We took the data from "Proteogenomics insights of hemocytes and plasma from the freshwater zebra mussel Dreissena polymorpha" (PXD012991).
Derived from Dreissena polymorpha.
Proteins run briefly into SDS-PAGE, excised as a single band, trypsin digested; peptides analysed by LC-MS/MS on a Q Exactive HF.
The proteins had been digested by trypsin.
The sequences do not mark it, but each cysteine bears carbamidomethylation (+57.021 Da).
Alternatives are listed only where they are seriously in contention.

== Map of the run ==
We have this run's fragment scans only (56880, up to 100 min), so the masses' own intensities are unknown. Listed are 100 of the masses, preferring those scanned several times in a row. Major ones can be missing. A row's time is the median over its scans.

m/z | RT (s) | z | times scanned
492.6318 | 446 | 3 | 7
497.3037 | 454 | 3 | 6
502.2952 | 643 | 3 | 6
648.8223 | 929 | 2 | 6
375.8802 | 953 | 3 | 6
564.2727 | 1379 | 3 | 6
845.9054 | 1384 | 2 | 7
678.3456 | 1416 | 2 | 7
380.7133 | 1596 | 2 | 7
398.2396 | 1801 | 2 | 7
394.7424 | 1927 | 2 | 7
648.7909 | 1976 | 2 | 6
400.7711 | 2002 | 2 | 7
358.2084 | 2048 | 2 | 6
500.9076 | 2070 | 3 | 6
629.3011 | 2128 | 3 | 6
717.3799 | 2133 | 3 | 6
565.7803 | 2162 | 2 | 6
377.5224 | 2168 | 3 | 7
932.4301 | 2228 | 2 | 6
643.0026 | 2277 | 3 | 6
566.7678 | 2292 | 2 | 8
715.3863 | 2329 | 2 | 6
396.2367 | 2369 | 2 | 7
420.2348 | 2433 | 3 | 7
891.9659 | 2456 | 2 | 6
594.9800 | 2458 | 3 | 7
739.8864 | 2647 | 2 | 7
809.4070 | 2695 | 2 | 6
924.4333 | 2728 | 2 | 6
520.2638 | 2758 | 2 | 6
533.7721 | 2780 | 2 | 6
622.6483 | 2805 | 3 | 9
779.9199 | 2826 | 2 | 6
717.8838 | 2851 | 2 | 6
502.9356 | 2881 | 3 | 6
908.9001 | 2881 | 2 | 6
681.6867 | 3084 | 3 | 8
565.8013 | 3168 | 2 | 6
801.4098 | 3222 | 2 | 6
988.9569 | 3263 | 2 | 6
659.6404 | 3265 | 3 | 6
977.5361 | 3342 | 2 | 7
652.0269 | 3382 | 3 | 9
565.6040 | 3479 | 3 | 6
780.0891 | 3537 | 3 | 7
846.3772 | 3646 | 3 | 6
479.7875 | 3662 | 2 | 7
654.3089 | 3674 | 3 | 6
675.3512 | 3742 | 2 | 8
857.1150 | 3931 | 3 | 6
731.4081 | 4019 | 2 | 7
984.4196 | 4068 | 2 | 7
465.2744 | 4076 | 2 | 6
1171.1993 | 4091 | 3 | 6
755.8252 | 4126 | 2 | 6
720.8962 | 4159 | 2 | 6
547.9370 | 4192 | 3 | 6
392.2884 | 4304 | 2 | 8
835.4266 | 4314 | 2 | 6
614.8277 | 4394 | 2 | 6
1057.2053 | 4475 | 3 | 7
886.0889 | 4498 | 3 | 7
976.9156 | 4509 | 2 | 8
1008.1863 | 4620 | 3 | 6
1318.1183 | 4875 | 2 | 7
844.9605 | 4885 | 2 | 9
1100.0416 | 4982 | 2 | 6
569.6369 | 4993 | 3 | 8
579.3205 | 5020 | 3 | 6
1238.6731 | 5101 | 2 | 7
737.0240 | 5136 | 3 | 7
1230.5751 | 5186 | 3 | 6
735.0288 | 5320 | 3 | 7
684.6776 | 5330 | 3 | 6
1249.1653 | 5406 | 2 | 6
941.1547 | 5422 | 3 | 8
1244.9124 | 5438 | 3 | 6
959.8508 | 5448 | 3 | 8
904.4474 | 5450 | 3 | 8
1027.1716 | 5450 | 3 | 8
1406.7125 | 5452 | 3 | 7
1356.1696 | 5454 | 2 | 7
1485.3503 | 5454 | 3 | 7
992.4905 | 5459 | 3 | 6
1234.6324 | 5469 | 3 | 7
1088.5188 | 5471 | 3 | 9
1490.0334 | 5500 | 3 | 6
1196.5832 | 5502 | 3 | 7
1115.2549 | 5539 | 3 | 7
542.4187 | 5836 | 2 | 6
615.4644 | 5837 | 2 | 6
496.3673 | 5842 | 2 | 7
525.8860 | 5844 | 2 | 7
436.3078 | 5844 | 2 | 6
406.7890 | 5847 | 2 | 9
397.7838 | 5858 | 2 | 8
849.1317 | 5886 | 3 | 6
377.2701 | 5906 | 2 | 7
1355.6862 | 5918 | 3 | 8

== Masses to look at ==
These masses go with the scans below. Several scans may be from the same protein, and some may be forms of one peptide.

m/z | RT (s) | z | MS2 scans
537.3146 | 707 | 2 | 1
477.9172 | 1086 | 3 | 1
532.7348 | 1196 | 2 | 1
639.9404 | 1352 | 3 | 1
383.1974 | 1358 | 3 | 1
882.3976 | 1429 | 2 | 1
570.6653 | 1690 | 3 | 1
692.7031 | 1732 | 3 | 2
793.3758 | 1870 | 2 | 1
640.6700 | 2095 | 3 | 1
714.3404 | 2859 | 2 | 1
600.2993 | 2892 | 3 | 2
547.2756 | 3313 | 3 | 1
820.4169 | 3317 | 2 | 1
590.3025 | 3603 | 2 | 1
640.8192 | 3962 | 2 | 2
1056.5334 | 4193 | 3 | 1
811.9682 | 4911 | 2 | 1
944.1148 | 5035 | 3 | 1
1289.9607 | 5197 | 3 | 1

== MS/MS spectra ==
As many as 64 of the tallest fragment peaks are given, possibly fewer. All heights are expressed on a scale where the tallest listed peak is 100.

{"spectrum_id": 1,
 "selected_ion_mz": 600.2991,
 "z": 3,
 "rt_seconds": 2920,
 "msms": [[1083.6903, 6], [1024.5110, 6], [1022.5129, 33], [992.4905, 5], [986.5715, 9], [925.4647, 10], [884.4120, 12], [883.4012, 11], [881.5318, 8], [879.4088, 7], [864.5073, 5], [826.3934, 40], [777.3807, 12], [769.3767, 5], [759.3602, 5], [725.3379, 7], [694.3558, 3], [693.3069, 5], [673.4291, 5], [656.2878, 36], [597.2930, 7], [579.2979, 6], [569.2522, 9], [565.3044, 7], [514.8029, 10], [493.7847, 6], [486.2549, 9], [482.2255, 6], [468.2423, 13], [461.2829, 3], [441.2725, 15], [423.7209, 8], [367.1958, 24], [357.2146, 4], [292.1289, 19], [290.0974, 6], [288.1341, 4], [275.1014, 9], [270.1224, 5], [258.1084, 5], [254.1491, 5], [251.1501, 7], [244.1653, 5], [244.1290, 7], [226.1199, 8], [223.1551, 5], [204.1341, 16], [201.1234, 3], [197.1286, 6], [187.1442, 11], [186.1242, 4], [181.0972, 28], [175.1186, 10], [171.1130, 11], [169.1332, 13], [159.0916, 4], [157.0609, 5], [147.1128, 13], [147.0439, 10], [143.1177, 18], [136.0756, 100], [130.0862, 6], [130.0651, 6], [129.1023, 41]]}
Matched peaks:
- imm Y, 136.08
- y1-H2O+, 129.10
- y8+, 826.39
- y6+, 656.29
- y10+, 1022.51
- y3+, 367.20
- b2+, 292.13
- internal GI-CO, 143.12
- y2+, 204.13
- internal PV-CO, 169.13
- y1+, 147.11
- b6+, 777.38
- internal GI, 171.11
- y9+, 925.46
- internal EDKL, 486.25
- b2-NH3+, 275.10
- y5+, 569.25
- internal DK, 244.13
- y1-NH3+, 130.09
- y4+, 482.23
- internal SSD, 290.10
- internal PV, 197.13
- b6-H2O+, 759.36
- internal PVG, 254.15
- y7+, 769.38
- internal QE, 258.11
- y2-H2O+, 186.12
- internal DKL, 357.21
- internal IS, 201.12
Possible identities:
* YQEDKLPVGISSDYGK (confidence 0.99)
Source protein: Malectin domain-containing protein (DPMN_010685, A0A9D4N2H7)

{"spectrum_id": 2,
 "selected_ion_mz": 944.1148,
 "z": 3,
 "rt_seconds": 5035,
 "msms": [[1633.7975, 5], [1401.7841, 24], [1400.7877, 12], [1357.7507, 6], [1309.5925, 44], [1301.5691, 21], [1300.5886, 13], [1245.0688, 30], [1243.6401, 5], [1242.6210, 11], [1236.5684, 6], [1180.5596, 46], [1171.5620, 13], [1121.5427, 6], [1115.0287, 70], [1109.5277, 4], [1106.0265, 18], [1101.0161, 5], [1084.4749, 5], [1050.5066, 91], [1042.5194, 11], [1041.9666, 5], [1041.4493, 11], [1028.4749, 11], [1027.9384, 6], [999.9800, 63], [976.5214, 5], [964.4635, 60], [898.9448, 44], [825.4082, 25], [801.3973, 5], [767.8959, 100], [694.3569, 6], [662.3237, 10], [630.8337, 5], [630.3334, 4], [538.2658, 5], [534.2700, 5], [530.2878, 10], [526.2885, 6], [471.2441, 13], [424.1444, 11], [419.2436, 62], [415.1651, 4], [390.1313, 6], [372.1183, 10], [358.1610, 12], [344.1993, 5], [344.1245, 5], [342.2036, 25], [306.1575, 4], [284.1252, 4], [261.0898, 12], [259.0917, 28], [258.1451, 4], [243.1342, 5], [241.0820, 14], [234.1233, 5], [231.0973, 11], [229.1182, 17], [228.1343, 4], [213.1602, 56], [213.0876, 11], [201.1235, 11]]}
Matched peaks:
- y12++, 767.90
- y17++, 1050.51
- y18++, 1115.03
- y16++, 999.98
- y3+, 419.24
- y15++, 964.46
- b2+, 213.16
- y19++, 1180.56
- y14++, 898.94
- y21++, 1309.59
- y20++, 1245.07
- internal EE, 259.09
- y13++, 825.41
- b3+, 342.20
- y18-H2O++, 1106.03
- internal VE, 229.12
- internal EE-H2O, 241.08
- y21-H2O++, 1300.59
- b4+, 471.24
- internal VEE, 358.16
- internal EM, 261.09
- internal VE-CO, 201.12
- y10-NH3+, 1242.62
- internal ET, 231.10
- internal ET-H2O, 213.09
- y8++, 530.29
- y5+, 662.32
- y20-NH3++, 1236.57
- internal EEM, 390.13
- y11++, 694.36
- y6-NH3+, 801.40
- y4+, 534.27
- y10++ isotope, 630.83
- y2+, 306.16
- y10++, 630.33
Possible identities:
* LVEEMETAMFDFQAEQIRQDLMR (confidence 0.99)
Source protein: RRM domain-containing protein (DPMN_046168, A0A9D4D5G6)

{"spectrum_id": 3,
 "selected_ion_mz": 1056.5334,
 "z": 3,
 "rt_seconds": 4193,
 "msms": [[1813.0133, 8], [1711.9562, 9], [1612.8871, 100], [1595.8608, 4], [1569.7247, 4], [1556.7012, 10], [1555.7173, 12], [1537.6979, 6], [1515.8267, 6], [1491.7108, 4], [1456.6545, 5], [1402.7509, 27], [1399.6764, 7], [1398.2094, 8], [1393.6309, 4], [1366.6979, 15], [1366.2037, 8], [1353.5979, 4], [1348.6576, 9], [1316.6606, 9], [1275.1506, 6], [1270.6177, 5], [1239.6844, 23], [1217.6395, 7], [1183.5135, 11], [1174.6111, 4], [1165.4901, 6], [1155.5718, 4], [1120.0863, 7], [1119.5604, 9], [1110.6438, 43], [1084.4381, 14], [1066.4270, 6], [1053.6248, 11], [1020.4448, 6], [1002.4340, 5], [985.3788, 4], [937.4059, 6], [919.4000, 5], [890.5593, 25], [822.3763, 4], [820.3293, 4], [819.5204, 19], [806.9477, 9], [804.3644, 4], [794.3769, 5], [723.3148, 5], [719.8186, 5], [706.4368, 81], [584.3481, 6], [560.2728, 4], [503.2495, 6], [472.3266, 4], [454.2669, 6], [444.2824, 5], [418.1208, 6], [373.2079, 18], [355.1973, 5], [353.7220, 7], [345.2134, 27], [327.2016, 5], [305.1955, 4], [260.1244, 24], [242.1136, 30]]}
Matched peaks: no ion series assigned
Possible identities: not identified

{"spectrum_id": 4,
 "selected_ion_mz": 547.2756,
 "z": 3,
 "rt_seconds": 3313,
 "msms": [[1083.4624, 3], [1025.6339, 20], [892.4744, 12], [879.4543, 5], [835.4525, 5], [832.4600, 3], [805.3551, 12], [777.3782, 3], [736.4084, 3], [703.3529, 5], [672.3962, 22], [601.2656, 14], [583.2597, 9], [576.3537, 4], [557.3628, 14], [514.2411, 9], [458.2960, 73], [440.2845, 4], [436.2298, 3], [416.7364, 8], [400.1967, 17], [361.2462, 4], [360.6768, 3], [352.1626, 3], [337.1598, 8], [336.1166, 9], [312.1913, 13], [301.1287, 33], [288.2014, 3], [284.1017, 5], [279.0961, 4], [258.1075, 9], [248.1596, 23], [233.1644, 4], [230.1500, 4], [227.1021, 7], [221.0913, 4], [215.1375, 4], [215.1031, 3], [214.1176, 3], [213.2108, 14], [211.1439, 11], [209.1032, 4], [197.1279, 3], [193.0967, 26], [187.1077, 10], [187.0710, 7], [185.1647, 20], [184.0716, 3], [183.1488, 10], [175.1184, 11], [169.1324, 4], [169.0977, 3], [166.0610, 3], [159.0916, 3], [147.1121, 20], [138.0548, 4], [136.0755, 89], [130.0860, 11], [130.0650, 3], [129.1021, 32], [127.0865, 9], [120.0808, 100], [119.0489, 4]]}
Matched peaks:
- imm F, 120.08
- imm Y, 136.08
- y4+, 458.30
- b2+, 301.13
- y1-H2O+, 129.10
- internal GY-CO, 193.10
- y2+, 248.16
- y6+, 672.40
- y1+, 147.11
- b3+, 400.20
- b5+, 601.27
- y5+, 557.36
- internal PLT, 312.19
- b7+, 805.36
- y8+, 892.47
- internal PL, 211.14
- y1-NH3+, 130.09
- internal PL-CO, 183.15
- internal DV-CO, 187.11
- internal GYD, 336.12
- b5-H2O+, 583.26
- b4+, 514.24
- y7+, 835.45
- y4-H2O+, 440.28
- y2-H2O+, 230.15
- y3+, 361.25
- internal GY, 221.09
- internal LT, 215.14
- internal YD, 279.10
- internal VP-CO, 169.13
- internal DV, 215.10
- internal VP, 197.13
- internal VN, 214.12
Possible identities:
* YHVNSFGYDVPLTK (confidence 0.99)
Source protein: Malectin domain-containing protein (DPMN_010685, A0A9D4N2H7)

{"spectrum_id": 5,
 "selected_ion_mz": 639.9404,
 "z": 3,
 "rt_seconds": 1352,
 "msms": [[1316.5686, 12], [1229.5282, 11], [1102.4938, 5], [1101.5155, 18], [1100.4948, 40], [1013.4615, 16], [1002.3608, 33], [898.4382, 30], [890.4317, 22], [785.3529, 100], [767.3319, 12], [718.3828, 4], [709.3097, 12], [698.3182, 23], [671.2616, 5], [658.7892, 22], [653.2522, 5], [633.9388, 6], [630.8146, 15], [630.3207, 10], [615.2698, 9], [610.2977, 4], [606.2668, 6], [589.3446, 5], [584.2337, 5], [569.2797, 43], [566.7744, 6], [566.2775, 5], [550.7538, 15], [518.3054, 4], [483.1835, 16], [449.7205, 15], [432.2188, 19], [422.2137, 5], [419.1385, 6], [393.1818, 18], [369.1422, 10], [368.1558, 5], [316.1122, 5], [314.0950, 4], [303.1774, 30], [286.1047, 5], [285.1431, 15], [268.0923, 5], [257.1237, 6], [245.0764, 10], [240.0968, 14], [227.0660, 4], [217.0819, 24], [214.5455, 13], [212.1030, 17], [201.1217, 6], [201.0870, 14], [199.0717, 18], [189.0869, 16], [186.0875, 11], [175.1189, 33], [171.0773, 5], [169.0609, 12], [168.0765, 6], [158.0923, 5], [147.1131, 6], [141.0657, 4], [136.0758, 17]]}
Matched peaks:
- y6+, 785.35
- y4+, 569.28
- y9+, 1100.49
- y1+, 175.12
- b10-H2O+, 1002.36
- y7+, 898.44
- y2+, 303.18
- internal DT, 217.08
- y5+, 698.32
- y11++, 658.79
- y3+, 432.22
- y6++, 393.18
- internal DT-H2O, 199.07
- internal TS, 189.09
- y8+, 1013.46
- b5-H2O+, 483.18
- y7++, 449.72
- y9++, 550.75
- y4++, 285.14
- b3-NH3+, 240.10
- internal AE, 201.09
- b2-NH3+, 169.06
- y12++, 709.31
- y11+, 1316.57
- y10+, 1229.53
- b2+, 186.09
- internal ED, 245.08
- b4-NH3+, 369.14
- y10++, 615.27
- internal IS, 201.12
- b2-H2O+, 168.08
- b3+, 257.12
- y10-H2O++, 606.27
- precursor-H2O+++, 633.94
- internal SESD, 419.14
- b7-H2O+, 671.26
- b6-H2O+, 584.23
- a2+, 158.09
- internal TS-H2O, 171.08
- internal AED, 316.11
- b4-H2O+, 368.16
- internal ED-H2O, 227.07
Possible identities:
* QGAEDTSESDISEHEQR (confidence 0.99)
Source protein: Uncharacterized protein (DPMN_011907, A0A9D4N2H6)

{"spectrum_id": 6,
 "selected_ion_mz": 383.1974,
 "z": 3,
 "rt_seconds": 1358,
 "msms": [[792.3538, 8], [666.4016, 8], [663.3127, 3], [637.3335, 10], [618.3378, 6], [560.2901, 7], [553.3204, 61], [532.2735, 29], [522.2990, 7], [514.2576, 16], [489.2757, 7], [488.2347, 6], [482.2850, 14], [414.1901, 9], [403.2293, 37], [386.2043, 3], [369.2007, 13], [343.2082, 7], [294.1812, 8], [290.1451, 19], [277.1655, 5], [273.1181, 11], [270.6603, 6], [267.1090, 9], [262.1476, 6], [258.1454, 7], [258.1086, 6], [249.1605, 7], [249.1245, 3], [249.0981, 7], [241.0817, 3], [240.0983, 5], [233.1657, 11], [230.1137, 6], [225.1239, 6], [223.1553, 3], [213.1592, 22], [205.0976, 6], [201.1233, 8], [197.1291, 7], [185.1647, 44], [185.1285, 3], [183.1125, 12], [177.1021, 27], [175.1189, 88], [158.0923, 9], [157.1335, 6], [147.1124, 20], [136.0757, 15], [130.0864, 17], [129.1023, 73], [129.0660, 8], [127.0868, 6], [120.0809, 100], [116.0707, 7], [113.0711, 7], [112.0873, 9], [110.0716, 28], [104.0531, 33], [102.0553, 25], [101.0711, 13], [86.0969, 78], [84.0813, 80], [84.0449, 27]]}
Matched peaks:
- y1+, 175.12
- imm K-NH3, 84.08
- imm L/I, 86.10
- y3+, 403.23
- imm M, 104.05
- y4+, 532.27
- imm E-H2O, 84.04
- imm E, 102.06
- y2+, 290.15
- y4-H2O+, 514.26
- imm Q, 101.07
- y2-NH3+, 273.12
- y1-NH3+, 158.09
- imm R-NH3, 112.09
- y6+, 792.35
- y5+, 663.31
- y3-NH3+, 386.20
Possible identities:
* VKQEMELDR (confidence 0.99)
Source protein: RRM domain-containing protein (DPMN_046168, A0A9D4D5G6)

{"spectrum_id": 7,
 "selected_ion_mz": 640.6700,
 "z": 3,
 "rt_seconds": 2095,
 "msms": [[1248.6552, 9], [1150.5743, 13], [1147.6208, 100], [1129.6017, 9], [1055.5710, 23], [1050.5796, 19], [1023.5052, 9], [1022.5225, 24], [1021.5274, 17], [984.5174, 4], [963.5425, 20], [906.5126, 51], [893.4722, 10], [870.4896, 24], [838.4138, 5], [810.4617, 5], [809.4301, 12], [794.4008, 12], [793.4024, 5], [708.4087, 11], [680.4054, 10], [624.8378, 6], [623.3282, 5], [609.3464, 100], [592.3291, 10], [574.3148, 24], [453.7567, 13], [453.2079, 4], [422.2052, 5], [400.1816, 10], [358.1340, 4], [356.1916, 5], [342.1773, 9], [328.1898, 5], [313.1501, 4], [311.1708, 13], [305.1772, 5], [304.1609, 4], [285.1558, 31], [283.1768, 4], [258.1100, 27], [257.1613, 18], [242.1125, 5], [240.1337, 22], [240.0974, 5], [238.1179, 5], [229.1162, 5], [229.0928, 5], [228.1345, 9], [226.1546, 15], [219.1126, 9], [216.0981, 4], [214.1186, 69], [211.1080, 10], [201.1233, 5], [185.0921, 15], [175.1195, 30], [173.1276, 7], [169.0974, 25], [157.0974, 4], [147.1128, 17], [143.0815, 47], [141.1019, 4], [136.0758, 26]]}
Matched peaks:
- y5+, 609.35
- y11+, 1147.62
- b3+, 214.12
- y8+, 906.51
- b2+, 143.08
- b4+, 285.16
- y1+, 175.12
- y11++, 574.31
- y9+, 963.54
- y10+, 1050.58
- a4+, 257.16
- internal PS, 185.09
- y8++, 453.76
- y17-H2O++, 809.43
- y6+, 708.41
- y12+, 1248.66
- y11-H2O+, 1129.60
- internal TV-CO, 173.13
- y12++, 624.84
- y5++, 305.18
- internal PSG, 242.11
- internal TV, 201.12
- b5+, 356.19
- internal GGT, 216.10
- internal PS-CO, 157.10
Possible identities:
* AAAAAGGTTTPSGPTVPSHLR (confidence 0.99)
Source protein: Protein CDV3 homolog (DPMN_074835, A0A9D4BLX9)

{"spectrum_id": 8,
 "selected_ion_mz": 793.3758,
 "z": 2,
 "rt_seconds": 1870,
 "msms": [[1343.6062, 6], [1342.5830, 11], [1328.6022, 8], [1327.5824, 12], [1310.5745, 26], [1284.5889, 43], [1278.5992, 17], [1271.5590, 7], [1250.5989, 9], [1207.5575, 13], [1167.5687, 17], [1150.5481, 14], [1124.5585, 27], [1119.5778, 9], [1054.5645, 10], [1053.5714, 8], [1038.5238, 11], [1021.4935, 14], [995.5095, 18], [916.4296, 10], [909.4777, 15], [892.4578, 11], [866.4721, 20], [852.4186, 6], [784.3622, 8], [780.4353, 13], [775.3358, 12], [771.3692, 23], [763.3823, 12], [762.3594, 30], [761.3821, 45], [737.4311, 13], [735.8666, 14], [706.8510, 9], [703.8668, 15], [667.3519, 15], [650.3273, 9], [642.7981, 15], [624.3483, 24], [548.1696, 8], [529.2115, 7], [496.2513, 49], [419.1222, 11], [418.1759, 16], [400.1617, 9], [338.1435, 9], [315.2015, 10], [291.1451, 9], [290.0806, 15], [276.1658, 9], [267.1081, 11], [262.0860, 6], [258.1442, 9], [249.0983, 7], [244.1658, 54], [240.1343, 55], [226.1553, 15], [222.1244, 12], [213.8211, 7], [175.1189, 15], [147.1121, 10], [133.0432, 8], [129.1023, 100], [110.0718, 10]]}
Matched peaks:
- y1-H2O+, 129.10
- y2+, 244.17
- precursor-CH4SO++, 761.38
- b12-CH4SO+, 1278.60
- y11+, 1167.57
- y2-H2O+, 226.16
- y13-CH4SO++, 703.87
- y11-NH3+, 1150.55
- y13++, 735.87
- b11-CH4SO+, 1207.56
- b12+, 1342.58
- y1+, 147.11
- y3+, 315.20
- b8+, 916.43
- precursor-H2O++, 784.36
- b11+, 1271.56
- y8-H2O+, 852.42
Possible identities:
* DM[Oxidation]RPLSEAPEEAPK (confidence 0.90)
Source protein: Uncharacterized protein (DPMN_111328, A0A9D4KE85)

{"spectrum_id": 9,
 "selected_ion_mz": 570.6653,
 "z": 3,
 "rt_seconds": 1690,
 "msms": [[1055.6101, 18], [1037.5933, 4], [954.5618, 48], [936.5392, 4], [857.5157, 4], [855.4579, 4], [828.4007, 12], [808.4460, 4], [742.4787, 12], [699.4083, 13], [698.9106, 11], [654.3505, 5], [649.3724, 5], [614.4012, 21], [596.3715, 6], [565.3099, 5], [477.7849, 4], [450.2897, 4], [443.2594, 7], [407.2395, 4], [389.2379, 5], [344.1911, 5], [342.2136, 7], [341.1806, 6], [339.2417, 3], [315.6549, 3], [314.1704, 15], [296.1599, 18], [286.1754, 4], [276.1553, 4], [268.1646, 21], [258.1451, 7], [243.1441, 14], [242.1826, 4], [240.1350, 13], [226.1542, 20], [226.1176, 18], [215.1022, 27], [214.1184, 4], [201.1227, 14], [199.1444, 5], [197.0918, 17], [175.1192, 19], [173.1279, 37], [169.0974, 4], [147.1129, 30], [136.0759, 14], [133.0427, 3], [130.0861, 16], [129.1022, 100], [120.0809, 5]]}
Matched peaks:
- y1-H2O+, 129.10
- y8+, 954.56
- y1+, 147.11
- b2+, 215.10
- y9+, 1055.61
- b3-H2O+, 296.16
- b2-H2O+, 197.09
- y1-NH3+, 130.09
- b3+, 314.17
- y12++ isotope, 699.41
- y6+, 742.48
- y12++, 698.91
- internal VNKT, 443.26
- y2-H2O+, 258.15
- internal VNK, 342.21
- y5-H2O+, 596.37
- internal PDK, 341.18
- internal NKT, 344.19
- y3+, 389.24
- y11++, 649.37
- y8++, 477.78
- a3+, 286.18
- y2+, 276.16
- y7+, 857.52
- y9-H2O+, 1037.59
- internal PKI, 339.24
Possible identities:
* [Acetyl]-ATVVNKTPDKPKIEK (confidence 0.99)
Source protein: RRM domain-containing protein (DPMN_046168, A0A9D4D5G6)

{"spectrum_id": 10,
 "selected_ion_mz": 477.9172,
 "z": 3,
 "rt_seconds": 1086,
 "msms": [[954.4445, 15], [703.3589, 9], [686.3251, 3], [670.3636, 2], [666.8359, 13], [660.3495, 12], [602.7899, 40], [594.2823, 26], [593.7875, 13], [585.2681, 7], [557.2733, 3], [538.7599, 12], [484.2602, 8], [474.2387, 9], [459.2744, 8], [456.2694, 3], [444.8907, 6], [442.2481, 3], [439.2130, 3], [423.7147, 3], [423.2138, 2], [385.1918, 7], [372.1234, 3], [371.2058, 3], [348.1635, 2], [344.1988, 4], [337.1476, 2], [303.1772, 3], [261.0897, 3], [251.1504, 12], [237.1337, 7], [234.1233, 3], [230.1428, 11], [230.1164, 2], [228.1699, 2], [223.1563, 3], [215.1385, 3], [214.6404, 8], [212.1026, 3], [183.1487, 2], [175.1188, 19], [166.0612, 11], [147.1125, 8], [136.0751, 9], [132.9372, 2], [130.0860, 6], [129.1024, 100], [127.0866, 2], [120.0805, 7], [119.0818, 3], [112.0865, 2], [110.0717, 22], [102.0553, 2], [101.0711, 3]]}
Matched peaks:
- y9++, 602.79
- y9-NH3++, 594.28
- y1+, 175.12
- y10++, 666.84
- y9-H2O++, 593.79
- y8++, 538.76
- y3++, 230.14
- y7++, 474.24
- y3+, 459.27
- y10+++, 444.89
- y5++, 344.20
- y4-NH3+, 557.27
- imm Q, 101.07
- y3-NH3+, 442.25
- y2+, 303.18
- b2+, 228.17
- imm E, 102.06
- y5-NH3+, 670.36
- imm R-NH3, 112.09
Possible identities:
* VKQEMELDRQR (confidence 0.99)
Source protein: RRM domain-containing protein (DPMN_046168, A0A9D4D5G6)

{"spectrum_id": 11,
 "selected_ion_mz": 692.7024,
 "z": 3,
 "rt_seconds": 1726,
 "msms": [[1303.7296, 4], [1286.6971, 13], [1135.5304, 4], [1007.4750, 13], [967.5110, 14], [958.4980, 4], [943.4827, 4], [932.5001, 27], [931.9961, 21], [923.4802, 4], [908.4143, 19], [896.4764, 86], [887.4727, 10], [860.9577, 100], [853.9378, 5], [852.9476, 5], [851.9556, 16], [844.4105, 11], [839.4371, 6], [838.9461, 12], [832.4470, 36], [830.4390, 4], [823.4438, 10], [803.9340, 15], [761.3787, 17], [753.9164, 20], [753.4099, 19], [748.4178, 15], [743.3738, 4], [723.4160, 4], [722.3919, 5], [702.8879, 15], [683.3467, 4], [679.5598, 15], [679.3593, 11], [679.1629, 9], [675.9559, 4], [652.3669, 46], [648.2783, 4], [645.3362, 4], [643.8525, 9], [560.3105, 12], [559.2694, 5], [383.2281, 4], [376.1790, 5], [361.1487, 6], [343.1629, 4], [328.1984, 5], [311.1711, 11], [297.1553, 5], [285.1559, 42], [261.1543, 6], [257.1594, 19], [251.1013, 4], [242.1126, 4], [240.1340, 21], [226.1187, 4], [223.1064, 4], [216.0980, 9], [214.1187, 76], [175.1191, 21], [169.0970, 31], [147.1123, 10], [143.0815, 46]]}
Against scan 7, this peptide measures about 156.10 Da heavier. Shared peaks include that scan's b2+, b3+, b4+ and y1+. Moved by the same mass, divided by the ion's charge: that scan's y5++ to 383.23 (y6++ here), y11+ to 1303.73 (y12+ here), y11++ to 652.37 (y12++ here), y12++ to 702.89 (y13++ here).
Matched peaks:
- y17++, 860.96
- y18++, 896.48
- b3+, 214.12
- b2+, 143.08
- y12++, 652.37
- b4+, 285.16
- y16++, 832.45
- y19++ isotope, 932.50
- y1+, 175.12
- y19++, 932.00
- y14++ isotope, 753.92
- y14++, 753.41
- a4+, 257.16
- y17-H2O++, 851.96
- y6-NH3+, 748.42
- y15++, 803.93
- y13++, 702.89
- y20++, 967.51
- y12-NH3+, 1286.70
- y16-H2O++, 823.44
- y18-H2O++, 887.47
- internal GGT, 216.10
- y12-NH3++, 643.85
- y19-NH3++, 923.48
- y12+, 1303.73
- y6++, 383.23
- internal TPSG, 343.16
- internal PSG, 242.11
Possible identities:
* AAAAAGGTTTPSGPTVPSHLRR (confidence 0.99)
Source protein: Protein CDV3 homolog (DPMN_074835, A0A9D4BLX9)

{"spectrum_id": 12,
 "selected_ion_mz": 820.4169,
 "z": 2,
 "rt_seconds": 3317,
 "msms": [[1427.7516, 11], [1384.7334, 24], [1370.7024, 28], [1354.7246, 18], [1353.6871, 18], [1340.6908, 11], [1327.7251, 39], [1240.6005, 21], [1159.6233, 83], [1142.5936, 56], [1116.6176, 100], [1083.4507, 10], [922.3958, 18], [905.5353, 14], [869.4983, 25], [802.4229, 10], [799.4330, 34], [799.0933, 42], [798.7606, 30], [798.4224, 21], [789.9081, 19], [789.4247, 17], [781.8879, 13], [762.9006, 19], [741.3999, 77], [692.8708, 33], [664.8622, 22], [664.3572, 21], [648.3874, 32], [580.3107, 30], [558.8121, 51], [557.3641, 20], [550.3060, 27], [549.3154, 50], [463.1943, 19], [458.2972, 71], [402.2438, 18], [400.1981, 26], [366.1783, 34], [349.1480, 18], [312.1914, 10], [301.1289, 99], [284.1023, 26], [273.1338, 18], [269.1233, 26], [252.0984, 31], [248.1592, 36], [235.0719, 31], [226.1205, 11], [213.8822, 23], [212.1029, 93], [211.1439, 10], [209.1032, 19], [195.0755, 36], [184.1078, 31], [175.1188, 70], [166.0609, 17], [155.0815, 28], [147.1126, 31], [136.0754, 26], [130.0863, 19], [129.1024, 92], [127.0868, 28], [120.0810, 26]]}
Same neutral mass as scan 4, at another charge and at about the same time. The peaks in common include that scan's b2+, b3+, y1+, y2+, y4+ and y5+.
Matched peaks:
- b2+, 301.13
- y1-H2O+, 129.10
- y4+, 458.30
- y2+, 248.16
- y1+, 147.11
- imm Y, 136.08
- b3+, 400.20
- imm F, 120.08
- y5+, 557.36
- y1-NH3+, 130.09
- a2+, 273.13
- b9+, 1083.45
Possible identities:
* YHVNSFGYDVPLTK (confidence 0.80)
Source protein: Malectin domain-containing protein (DPMN_010685, A0A9D4N2H7), if the peptide is right

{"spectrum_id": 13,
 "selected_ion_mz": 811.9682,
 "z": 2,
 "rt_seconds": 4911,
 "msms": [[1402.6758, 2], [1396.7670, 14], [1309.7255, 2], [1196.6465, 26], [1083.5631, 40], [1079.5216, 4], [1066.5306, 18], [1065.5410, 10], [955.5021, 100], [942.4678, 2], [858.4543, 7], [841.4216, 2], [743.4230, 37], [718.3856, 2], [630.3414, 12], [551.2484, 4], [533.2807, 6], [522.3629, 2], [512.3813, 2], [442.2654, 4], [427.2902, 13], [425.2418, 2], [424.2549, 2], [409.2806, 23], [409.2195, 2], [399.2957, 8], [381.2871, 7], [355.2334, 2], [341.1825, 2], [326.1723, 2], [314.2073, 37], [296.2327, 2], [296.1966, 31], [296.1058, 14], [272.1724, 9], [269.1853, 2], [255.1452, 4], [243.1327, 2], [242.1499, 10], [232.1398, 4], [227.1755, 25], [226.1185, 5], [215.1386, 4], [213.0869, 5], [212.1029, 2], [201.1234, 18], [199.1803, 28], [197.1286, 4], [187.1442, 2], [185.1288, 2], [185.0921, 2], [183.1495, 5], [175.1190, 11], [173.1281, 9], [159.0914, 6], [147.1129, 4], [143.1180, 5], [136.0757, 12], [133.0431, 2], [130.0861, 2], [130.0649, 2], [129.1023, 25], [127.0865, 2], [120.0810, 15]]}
Matched peaks:
- y9+, 955.50
- y10+, 1083.56
- y7+, 743.42
- b3+, 314.21
- b3-H2O+, 296.20
- a2+, 199.18
- y11+, 1196.65
- b2+, 227.18
- b4-H2O+, 409.28
- y10-NH3+, 1066.53
- internal IS, 201.12
- y13+, 1396.77
- b4+, 427.29
- y6+, 630.34
- y1+, 175.12
- internal IQ, 242.15
- y2+, 272.17
- internal IS-CO, 173.13
- a4+, 399.30
- y8+, 858.45
- y10-H2O++, 533.28
- internal PD, 213.09
- internal QP, 226.12
- y2-NH3+, 255.15
- internal SLIQ, 442.27
- internal PDI, 326.17
- y12+, 1309.73
- internal PD-CO, 185.09
- y8-NH3+, 841.42
- internal LIQ, 355.23
- b5-H2O+, 522.36
Possible identities:
* LISLIQPDIGGMLPR (confidence 0.99)
Source protein: START domain-containing protein (DPMN_116906, A0A9D4QTU0)

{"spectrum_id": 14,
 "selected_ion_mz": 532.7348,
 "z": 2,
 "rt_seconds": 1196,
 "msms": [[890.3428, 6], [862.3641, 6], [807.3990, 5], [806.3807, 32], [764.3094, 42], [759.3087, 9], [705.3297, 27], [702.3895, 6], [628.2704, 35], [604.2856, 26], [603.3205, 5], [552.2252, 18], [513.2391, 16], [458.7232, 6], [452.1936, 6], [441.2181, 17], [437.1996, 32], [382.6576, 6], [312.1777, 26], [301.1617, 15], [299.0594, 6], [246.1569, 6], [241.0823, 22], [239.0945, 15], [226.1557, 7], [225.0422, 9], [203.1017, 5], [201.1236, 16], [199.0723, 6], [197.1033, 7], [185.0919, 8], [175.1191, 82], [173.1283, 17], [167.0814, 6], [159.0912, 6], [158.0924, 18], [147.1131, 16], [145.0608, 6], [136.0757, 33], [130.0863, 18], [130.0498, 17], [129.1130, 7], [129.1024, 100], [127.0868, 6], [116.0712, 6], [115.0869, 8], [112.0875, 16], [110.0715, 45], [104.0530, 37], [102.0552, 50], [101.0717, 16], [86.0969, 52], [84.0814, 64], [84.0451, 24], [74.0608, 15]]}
Matched peaks:
- y1+, 175.12
- y6+, 764.31
- imm M, 104.05
- b6+, 628.27
- y3+, 437.20
- y1-NH3+, 158.09
- y4+, 552.23
- imm R-NH3, 112.09
- b5+, 513.24
- b3+, 301.16
- b7+, 759.31
- imm R, 129.11
- b2+, 145.06
- b8+, 890.34
- y6++, 382.66
- y7-NH3++, 452.19
Possible identities:
* SGRPDDMMR (confidence 0.99)
Source protein: RRM domain-containing protein (DPMN_046168, A0A9D4D5G6)

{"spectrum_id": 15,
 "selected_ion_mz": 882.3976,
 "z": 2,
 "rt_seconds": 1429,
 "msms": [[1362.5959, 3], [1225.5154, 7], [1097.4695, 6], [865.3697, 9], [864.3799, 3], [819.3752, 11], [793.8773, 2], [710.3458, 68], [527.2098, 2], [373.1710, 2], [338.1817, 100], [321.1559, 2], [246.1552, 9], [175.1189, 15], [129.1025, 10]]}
Matched peaks:
- y1+, 175.12
- y7+, 819.38
- y2+, 246.16
- y10+, 1225.52
- y9+, 1097.47
- y11+, 1362.60
Possible identities:
* KLCHQYDGICQDAR (confidence 0.90)
Source protein: Uncharacterized protein (DPMN_071989, A0A9D4BW61)

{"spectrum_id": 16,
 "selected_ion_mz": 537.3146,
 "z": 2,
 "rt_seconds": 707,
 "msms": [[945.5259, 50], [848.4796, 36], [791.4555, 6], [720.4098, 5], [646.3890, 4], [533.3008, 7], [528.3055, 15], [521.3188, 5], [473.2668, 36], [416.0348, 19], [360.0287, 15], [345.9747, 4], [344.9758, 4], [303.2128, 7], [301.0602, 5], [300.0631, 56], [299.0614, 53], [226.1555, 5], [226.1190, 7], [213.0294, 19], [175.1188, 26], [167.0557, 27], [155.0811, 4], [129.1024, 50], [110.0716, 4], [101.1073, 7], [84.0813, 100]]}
Matched peaks:
- imm K-NH3, 84.08
- y9+, 945.53
- y9++, 473.27
- y8+, 848.48
- y1+, 175.12
- precursor-H2O++, 528.31
- y2+, 303.21
- a1+, 101.11
- internal PGA, 226.12
- y7+, 791.46
- y4+, 521.32
- b2+, 226.16
- y6+, 720.41
Possible identities:
* KPGAQAAFKR (confidence 0.99)
Source protein: RRM domain-containing protein (DPMN_046168, A0A9D4D5G6)

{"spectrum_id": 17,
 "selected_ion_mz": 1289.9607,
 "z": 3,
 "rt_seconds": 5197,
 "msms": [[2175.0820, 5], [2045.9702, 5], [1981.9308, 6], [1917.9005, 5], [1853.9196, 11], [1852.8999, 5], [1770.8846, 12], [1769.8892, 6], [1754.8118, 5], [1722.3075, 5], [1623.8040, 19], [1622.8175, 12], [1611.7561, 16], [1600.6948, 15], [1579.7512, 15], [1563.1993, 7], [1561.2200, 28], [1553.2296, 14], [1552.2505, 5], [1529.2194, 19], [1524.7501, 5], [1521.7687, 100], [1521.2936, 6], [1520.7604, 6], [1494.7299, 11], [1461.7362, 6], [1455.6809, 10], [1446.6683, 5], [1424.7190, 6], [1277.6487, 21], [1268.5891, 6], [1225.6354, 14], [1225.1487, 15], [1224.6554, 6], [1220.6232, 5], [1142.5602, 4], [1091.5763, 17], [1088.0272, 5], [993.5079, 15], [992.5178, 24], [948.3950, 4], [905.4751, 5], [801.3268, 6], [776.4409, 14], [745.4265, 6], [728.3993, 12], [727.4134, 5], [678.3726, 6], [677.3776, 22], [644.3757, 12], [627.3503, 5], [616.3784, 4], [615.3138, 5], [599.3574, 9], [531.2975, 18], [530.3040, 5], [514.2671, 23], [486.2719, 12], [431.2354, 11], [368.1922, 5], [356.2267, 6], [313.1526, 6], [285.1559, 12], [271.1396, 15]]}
Matched peaks:
- y14+, 1521.77
- y27++, 1561.22
- y9+, 992.52
- b5-NH3+, 514.27
- y6+, 677.38
- y12+, 1277.65
- y27-CH4SO++, 1529.22
- b5+, 531.30
- y10+, 1091.58
- y28++, 1611.76
- internal VGN, 271.14
- y28-CH4SO++, 1579.75
- y7+, 776.44
- y15+, 1622.82
- b7-NH3+, 728.40
- y16+ isotope, 1770.88
- b6+, 644.38
- internal GNI, 285.16
- y4+, 431.24
- y16+, 1769.89
- y13+, 1424.72
- b7+, 745.43
- y25-NH3++, 1446.67
- y11+, 1220.62
- y5+, 530.30
- y8+, 905.48
- b6-NH3+, 627.35
- y18+, 2045.97
- b7-H2O+, 727.41
- b11-NH3+, 1142.56
- a6+, 616.38
Possible identities:
* LFVGNITPDTTEEQFKEM[Oxidation]FTPFGEVSEVFVNAAR via the M+2 peak (confidence 0.98)
Source protein: RRM domain-containing protein (DPMN_046168, A0A9D4D5G6)

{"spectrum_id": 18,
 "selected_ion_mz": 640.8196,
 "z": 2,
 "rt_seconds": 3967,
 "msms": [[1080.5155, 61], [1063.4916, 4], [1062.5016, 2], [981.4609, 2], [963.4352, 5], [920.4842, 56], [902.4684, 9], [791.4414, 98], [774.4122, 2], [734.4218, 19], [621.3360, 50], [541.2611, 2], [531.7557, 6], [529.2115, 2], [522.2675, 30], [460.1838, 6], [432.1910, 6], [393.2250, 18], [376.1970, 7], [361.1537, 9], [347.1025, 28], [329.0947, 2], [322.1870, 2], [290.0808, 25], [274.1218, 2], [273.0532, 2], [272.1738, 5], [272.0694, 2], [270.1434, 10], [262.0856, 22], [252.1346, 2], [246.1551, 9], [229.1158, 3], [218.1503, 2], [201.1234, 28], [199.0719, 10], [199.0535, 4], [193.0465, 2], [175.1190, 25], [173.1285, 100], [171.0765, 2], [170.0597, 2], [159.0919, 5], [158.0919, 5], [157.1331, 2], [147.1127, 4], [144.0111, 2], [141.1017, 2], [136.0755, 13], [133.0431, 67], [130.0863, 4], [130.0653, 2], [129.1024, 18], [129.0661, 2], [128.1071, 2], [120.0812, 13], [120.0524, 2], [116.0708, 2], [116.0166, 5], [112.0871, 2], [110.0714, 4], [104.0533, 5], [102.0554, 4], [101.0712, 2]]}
Matched peaks:
- a2+, 173.13
- y7+, 791.44
- imm C(cam), 133.04
- y9+, 1080.52
- y8+, 920.48
- y5+, 621.34
- y4+, 522.27
- b2+, 201.12
- internal CEG, 347.10
- y1+, 175.12
- internal CE, 290.08
- internal CE-CO, 262.09
- y6+, 734.42
- y3+, 393.23
- imm F, 120.08
- y2+, 246.16
- y8-H2O+, 902.47
- b3+, 361.15
- y3-NH3+, 376.20
- y9-H2O++, 531.76
- internal LCEG, 460.18
- y1-NH3+, 158.09
- y9-NH3+, 1063.49
- imm E, 102.06
- imm R-NH3, 112.09
- internal CE-H2O, 272.07
- internal LC, 274.12
- y9-H2O+, 1062.50
- y7-NH3+, 774.41
- b5-H2O+, 529.21
Possible identities:
* SLCEGLVEFAR (confidence 0.99)
Source protein: RRM domain-containing protein (DPMN_046168, A0A9D4D5G6)

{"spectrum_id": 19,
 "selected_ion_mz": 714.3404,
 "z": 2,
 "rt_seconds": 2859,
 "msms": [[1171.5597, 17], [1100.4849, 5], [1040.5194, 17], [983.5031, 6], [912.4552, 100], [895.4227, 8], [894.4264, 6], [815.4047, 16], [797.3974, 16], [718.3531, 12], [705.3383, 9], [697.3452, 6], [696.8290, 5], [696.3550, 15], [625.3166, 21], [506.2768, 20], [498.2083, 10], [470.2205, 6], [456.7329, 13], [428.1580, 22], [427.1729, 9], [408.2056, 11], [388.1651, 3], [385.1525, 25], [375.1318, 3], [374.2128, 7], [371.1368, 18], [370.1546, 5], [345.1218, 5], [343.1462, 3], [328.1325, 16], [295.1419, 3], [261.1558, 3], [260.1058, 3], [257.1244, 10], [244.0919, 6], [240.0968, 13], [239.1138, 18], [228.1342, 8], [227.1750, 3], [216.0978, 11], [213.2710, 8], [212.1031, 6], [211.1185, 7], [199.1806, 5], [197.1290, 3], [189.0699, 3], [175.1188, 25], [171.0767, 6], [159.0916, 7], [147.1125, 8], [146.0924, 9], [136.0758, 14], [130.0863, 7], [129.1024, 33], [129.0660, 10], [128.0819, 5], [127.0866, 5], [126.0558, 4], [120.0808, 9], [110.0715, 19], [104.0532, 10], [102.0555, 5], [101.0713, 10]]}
Matched peaks:
- y8+, 912.46
- y1+, 175.12
- b4-NH3+, 428.16
- y4+, 506.28
- b3-NH3+, 371.14
- b2-H2O+, 239.11
- y11+, 1171.56
- y10+, 1040.52
- y7+, 815.40
- y7-H2O+, 797.40
- b2-NH3+, 240.10
- y8++, 456.73
- y6+, 718.35
- y7++, 408.21
- b2+, 257.12
- imm M, 104.05
- internal GA, 129.07
- b5-H2O+, 498.21
- a1+, 101.07
- precursor-H2O++, 705.34
- b4-H2O+, 427.17
- y8-NH3+, 895.42
- y9+, 983.50
- b3-H2O+, 370.15
- internal MG, 189.07
- internal QM, 260.11
- b3+, 388.17
Possible identities:
* QQMGAPPPDSLMR (confidence 0.99)
Source protein: RRM domain-containing protein (DPMN_046168, A0A9D4D5G6)

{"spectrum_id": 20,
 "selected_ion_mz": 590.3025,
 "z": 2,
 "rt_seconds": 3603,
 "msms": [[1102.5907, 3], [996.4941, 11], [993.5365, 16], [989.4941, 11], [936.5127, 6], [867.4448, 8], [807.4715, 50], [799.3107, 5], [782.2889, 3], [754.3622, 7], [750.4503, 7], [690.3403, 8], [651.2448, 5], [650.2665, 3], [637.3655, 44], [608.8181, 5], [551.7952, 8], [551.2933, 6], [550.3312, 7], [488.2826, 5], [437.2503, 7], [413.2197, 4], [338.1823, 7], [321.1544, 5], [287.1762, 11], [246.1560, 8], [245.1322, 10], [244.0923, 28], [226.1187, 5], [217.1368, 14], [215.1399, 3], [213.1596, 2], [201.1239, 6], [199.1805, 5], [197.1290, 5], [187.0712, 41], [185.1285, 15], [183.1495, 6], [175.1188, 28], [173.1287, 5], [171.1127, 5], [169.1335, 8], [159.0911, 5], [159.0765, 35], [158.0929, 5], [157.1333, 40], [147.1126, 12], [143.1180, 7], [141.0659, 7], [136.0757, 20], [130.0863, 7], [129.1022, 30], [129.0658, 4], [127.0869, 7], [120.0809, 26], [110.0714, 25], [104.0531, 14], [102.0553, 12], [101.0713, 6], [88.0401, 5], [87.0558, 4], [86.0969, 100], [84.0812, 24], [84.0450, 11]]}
Matched peaks:
- imm L/I, 86.10
- y7+, 807.47
- y5+, 637.37
- b2+, 187.07
- a2+, 159.08
- y1+, 175.12
- b3+, 244.09
- imm Y, 136.08
- y9+, 993.54
- imm E, 102.06
- imm E-H2O, 84.05
- y4+, 550.33
- y6+, 750.45
- y2+, 338.18
- y3+, 437.25
- internal GI-CO, 143.12
- internal IS, 201.12
- internal AG-CO, 101.07
- y8+, 936.51
- internal IS-CO, 173.13
- y1-NH3+, 158.09
- internal GI, 171.11
- y2-NH3+, 321.15
- a1+, 88.04
- internal AG, 129.07
- internal LV, 213.16
Possible identities:
* DAGEGISLVYR (confidence 0.99)
Source protein: AB hydrolase-1 domain-containing protein (DPMN_151802, A0A9D4FJ73)

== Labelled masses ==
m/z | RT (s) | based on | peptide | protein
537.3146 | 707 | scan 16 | KPGAQAAFKR | RRM domain-containing protein (A0A9D4D5G6)
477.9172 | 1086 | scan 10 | VKQEMELDRQR | RRM domain-containing protein (A0A9D4D5G6)
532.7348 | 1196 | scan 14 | SGRPDDMMR | RRM domain-containing protein (A0A9D4D5G6)
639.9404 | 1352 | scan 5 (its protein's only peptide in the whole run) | QGAEDTSESDISEHEQR | Uncharacterized protein (A0A9D4N2H6) (rests on one peptide)
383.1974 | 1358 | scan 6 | VKQEMELDR | RRM domain-containing protein (A0A9D4D5G6)
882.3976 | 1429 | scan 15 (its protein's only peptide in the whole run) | KLCHQYDGICQDAR | Uncharacterized protein (A0A9D4BW61) (rests on one peptide)
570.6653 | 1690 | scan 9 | [Acetyl]-ATVVNKTPDKPKIEK | RRM domain-containing protein (A0A9D4D5G6)
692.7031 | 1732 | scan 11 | AAAAAGGTTTPSGPTVPSHLRR | Protein CDV3 homolog (A0A9D4BLX9)
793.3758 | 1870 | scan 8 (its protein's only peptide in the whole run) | DM[Oxidation]RPLSEAPEEAPK | Uncharacterized protein (A0A9D4KE85) (rests on one peptide)
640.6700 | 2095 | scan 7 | AAAAAGGTTTPSGPTVPSHLR | Protein CDV3 homolog (A0A9D4BLX9)
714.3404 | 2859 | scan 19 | QQMGAPPPDSLMR | RRM domain-containing protein (A0A9D4D5G6)
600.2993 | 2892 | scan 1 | YQEDKLPVGISSDYGK | Malectin domain-containing protein (A0A9D4N2H7)
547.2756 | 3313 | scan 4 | YHVNSFGYDVPLTK | Malectin domain-containing protein (A0A9D4N2H7)
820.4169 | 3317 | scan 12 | YHVNSFGYDVPLTK (uncertain) | Malectin domain-containing protein (A0A9D4N2H7), if the peptide is right
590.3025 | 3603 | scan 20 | DAGEGISLVYR | AB hydrolase-1 domain-containing protein (A0A9D4FJ73)
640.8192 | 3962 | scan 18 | SLCEGLVEFAR | RRM domain-containing protein (A0A9D4D5G6)
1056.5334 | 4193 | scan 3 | unknown | -
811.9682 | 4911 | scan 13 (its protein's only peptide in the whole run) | LISLIQPDIGGMLPR | START domain-containing protein (A0A9D4QTU0) (rests on one peptide)
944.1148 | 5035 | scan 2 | LVEEMETAMFDFQAEQIRQDLMR | RRM domain-containing protein (A0A9D4D5G6)
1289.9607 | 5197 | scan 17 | LFVGNITPDTTEEQFKEM[Oxidation]FTPFGEVSEVFVNAAR via the M+2 peak | RRM domain-containing protein (A0A9D4D5G6)

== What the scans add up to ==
- Scans 1 and 4: 2 peptides of Malectin domain-containing protein (DPMN_010685, A0A9D4N2H7). These scans cover residues 60-75 and 95-108 of its 130 residues. Scan 12 may belong here too.
- Scans 2, 6, 9, 10, 14, 16, 17, 18 and 19: 9 peptides of RRM domain-containing protein (DPMN_046168, A0A9D4D5G6). These scans cover residues 2-16, 123-156, 234-254, 332-365, 393-405 and 431-439 of its 547 residues.
- Scans 7 and 11: 2 peptides of Protein CDV3 homolog (DPMN_074835, A0A9D4BLX9). These scans cover residues 173-194 of its 257 residues.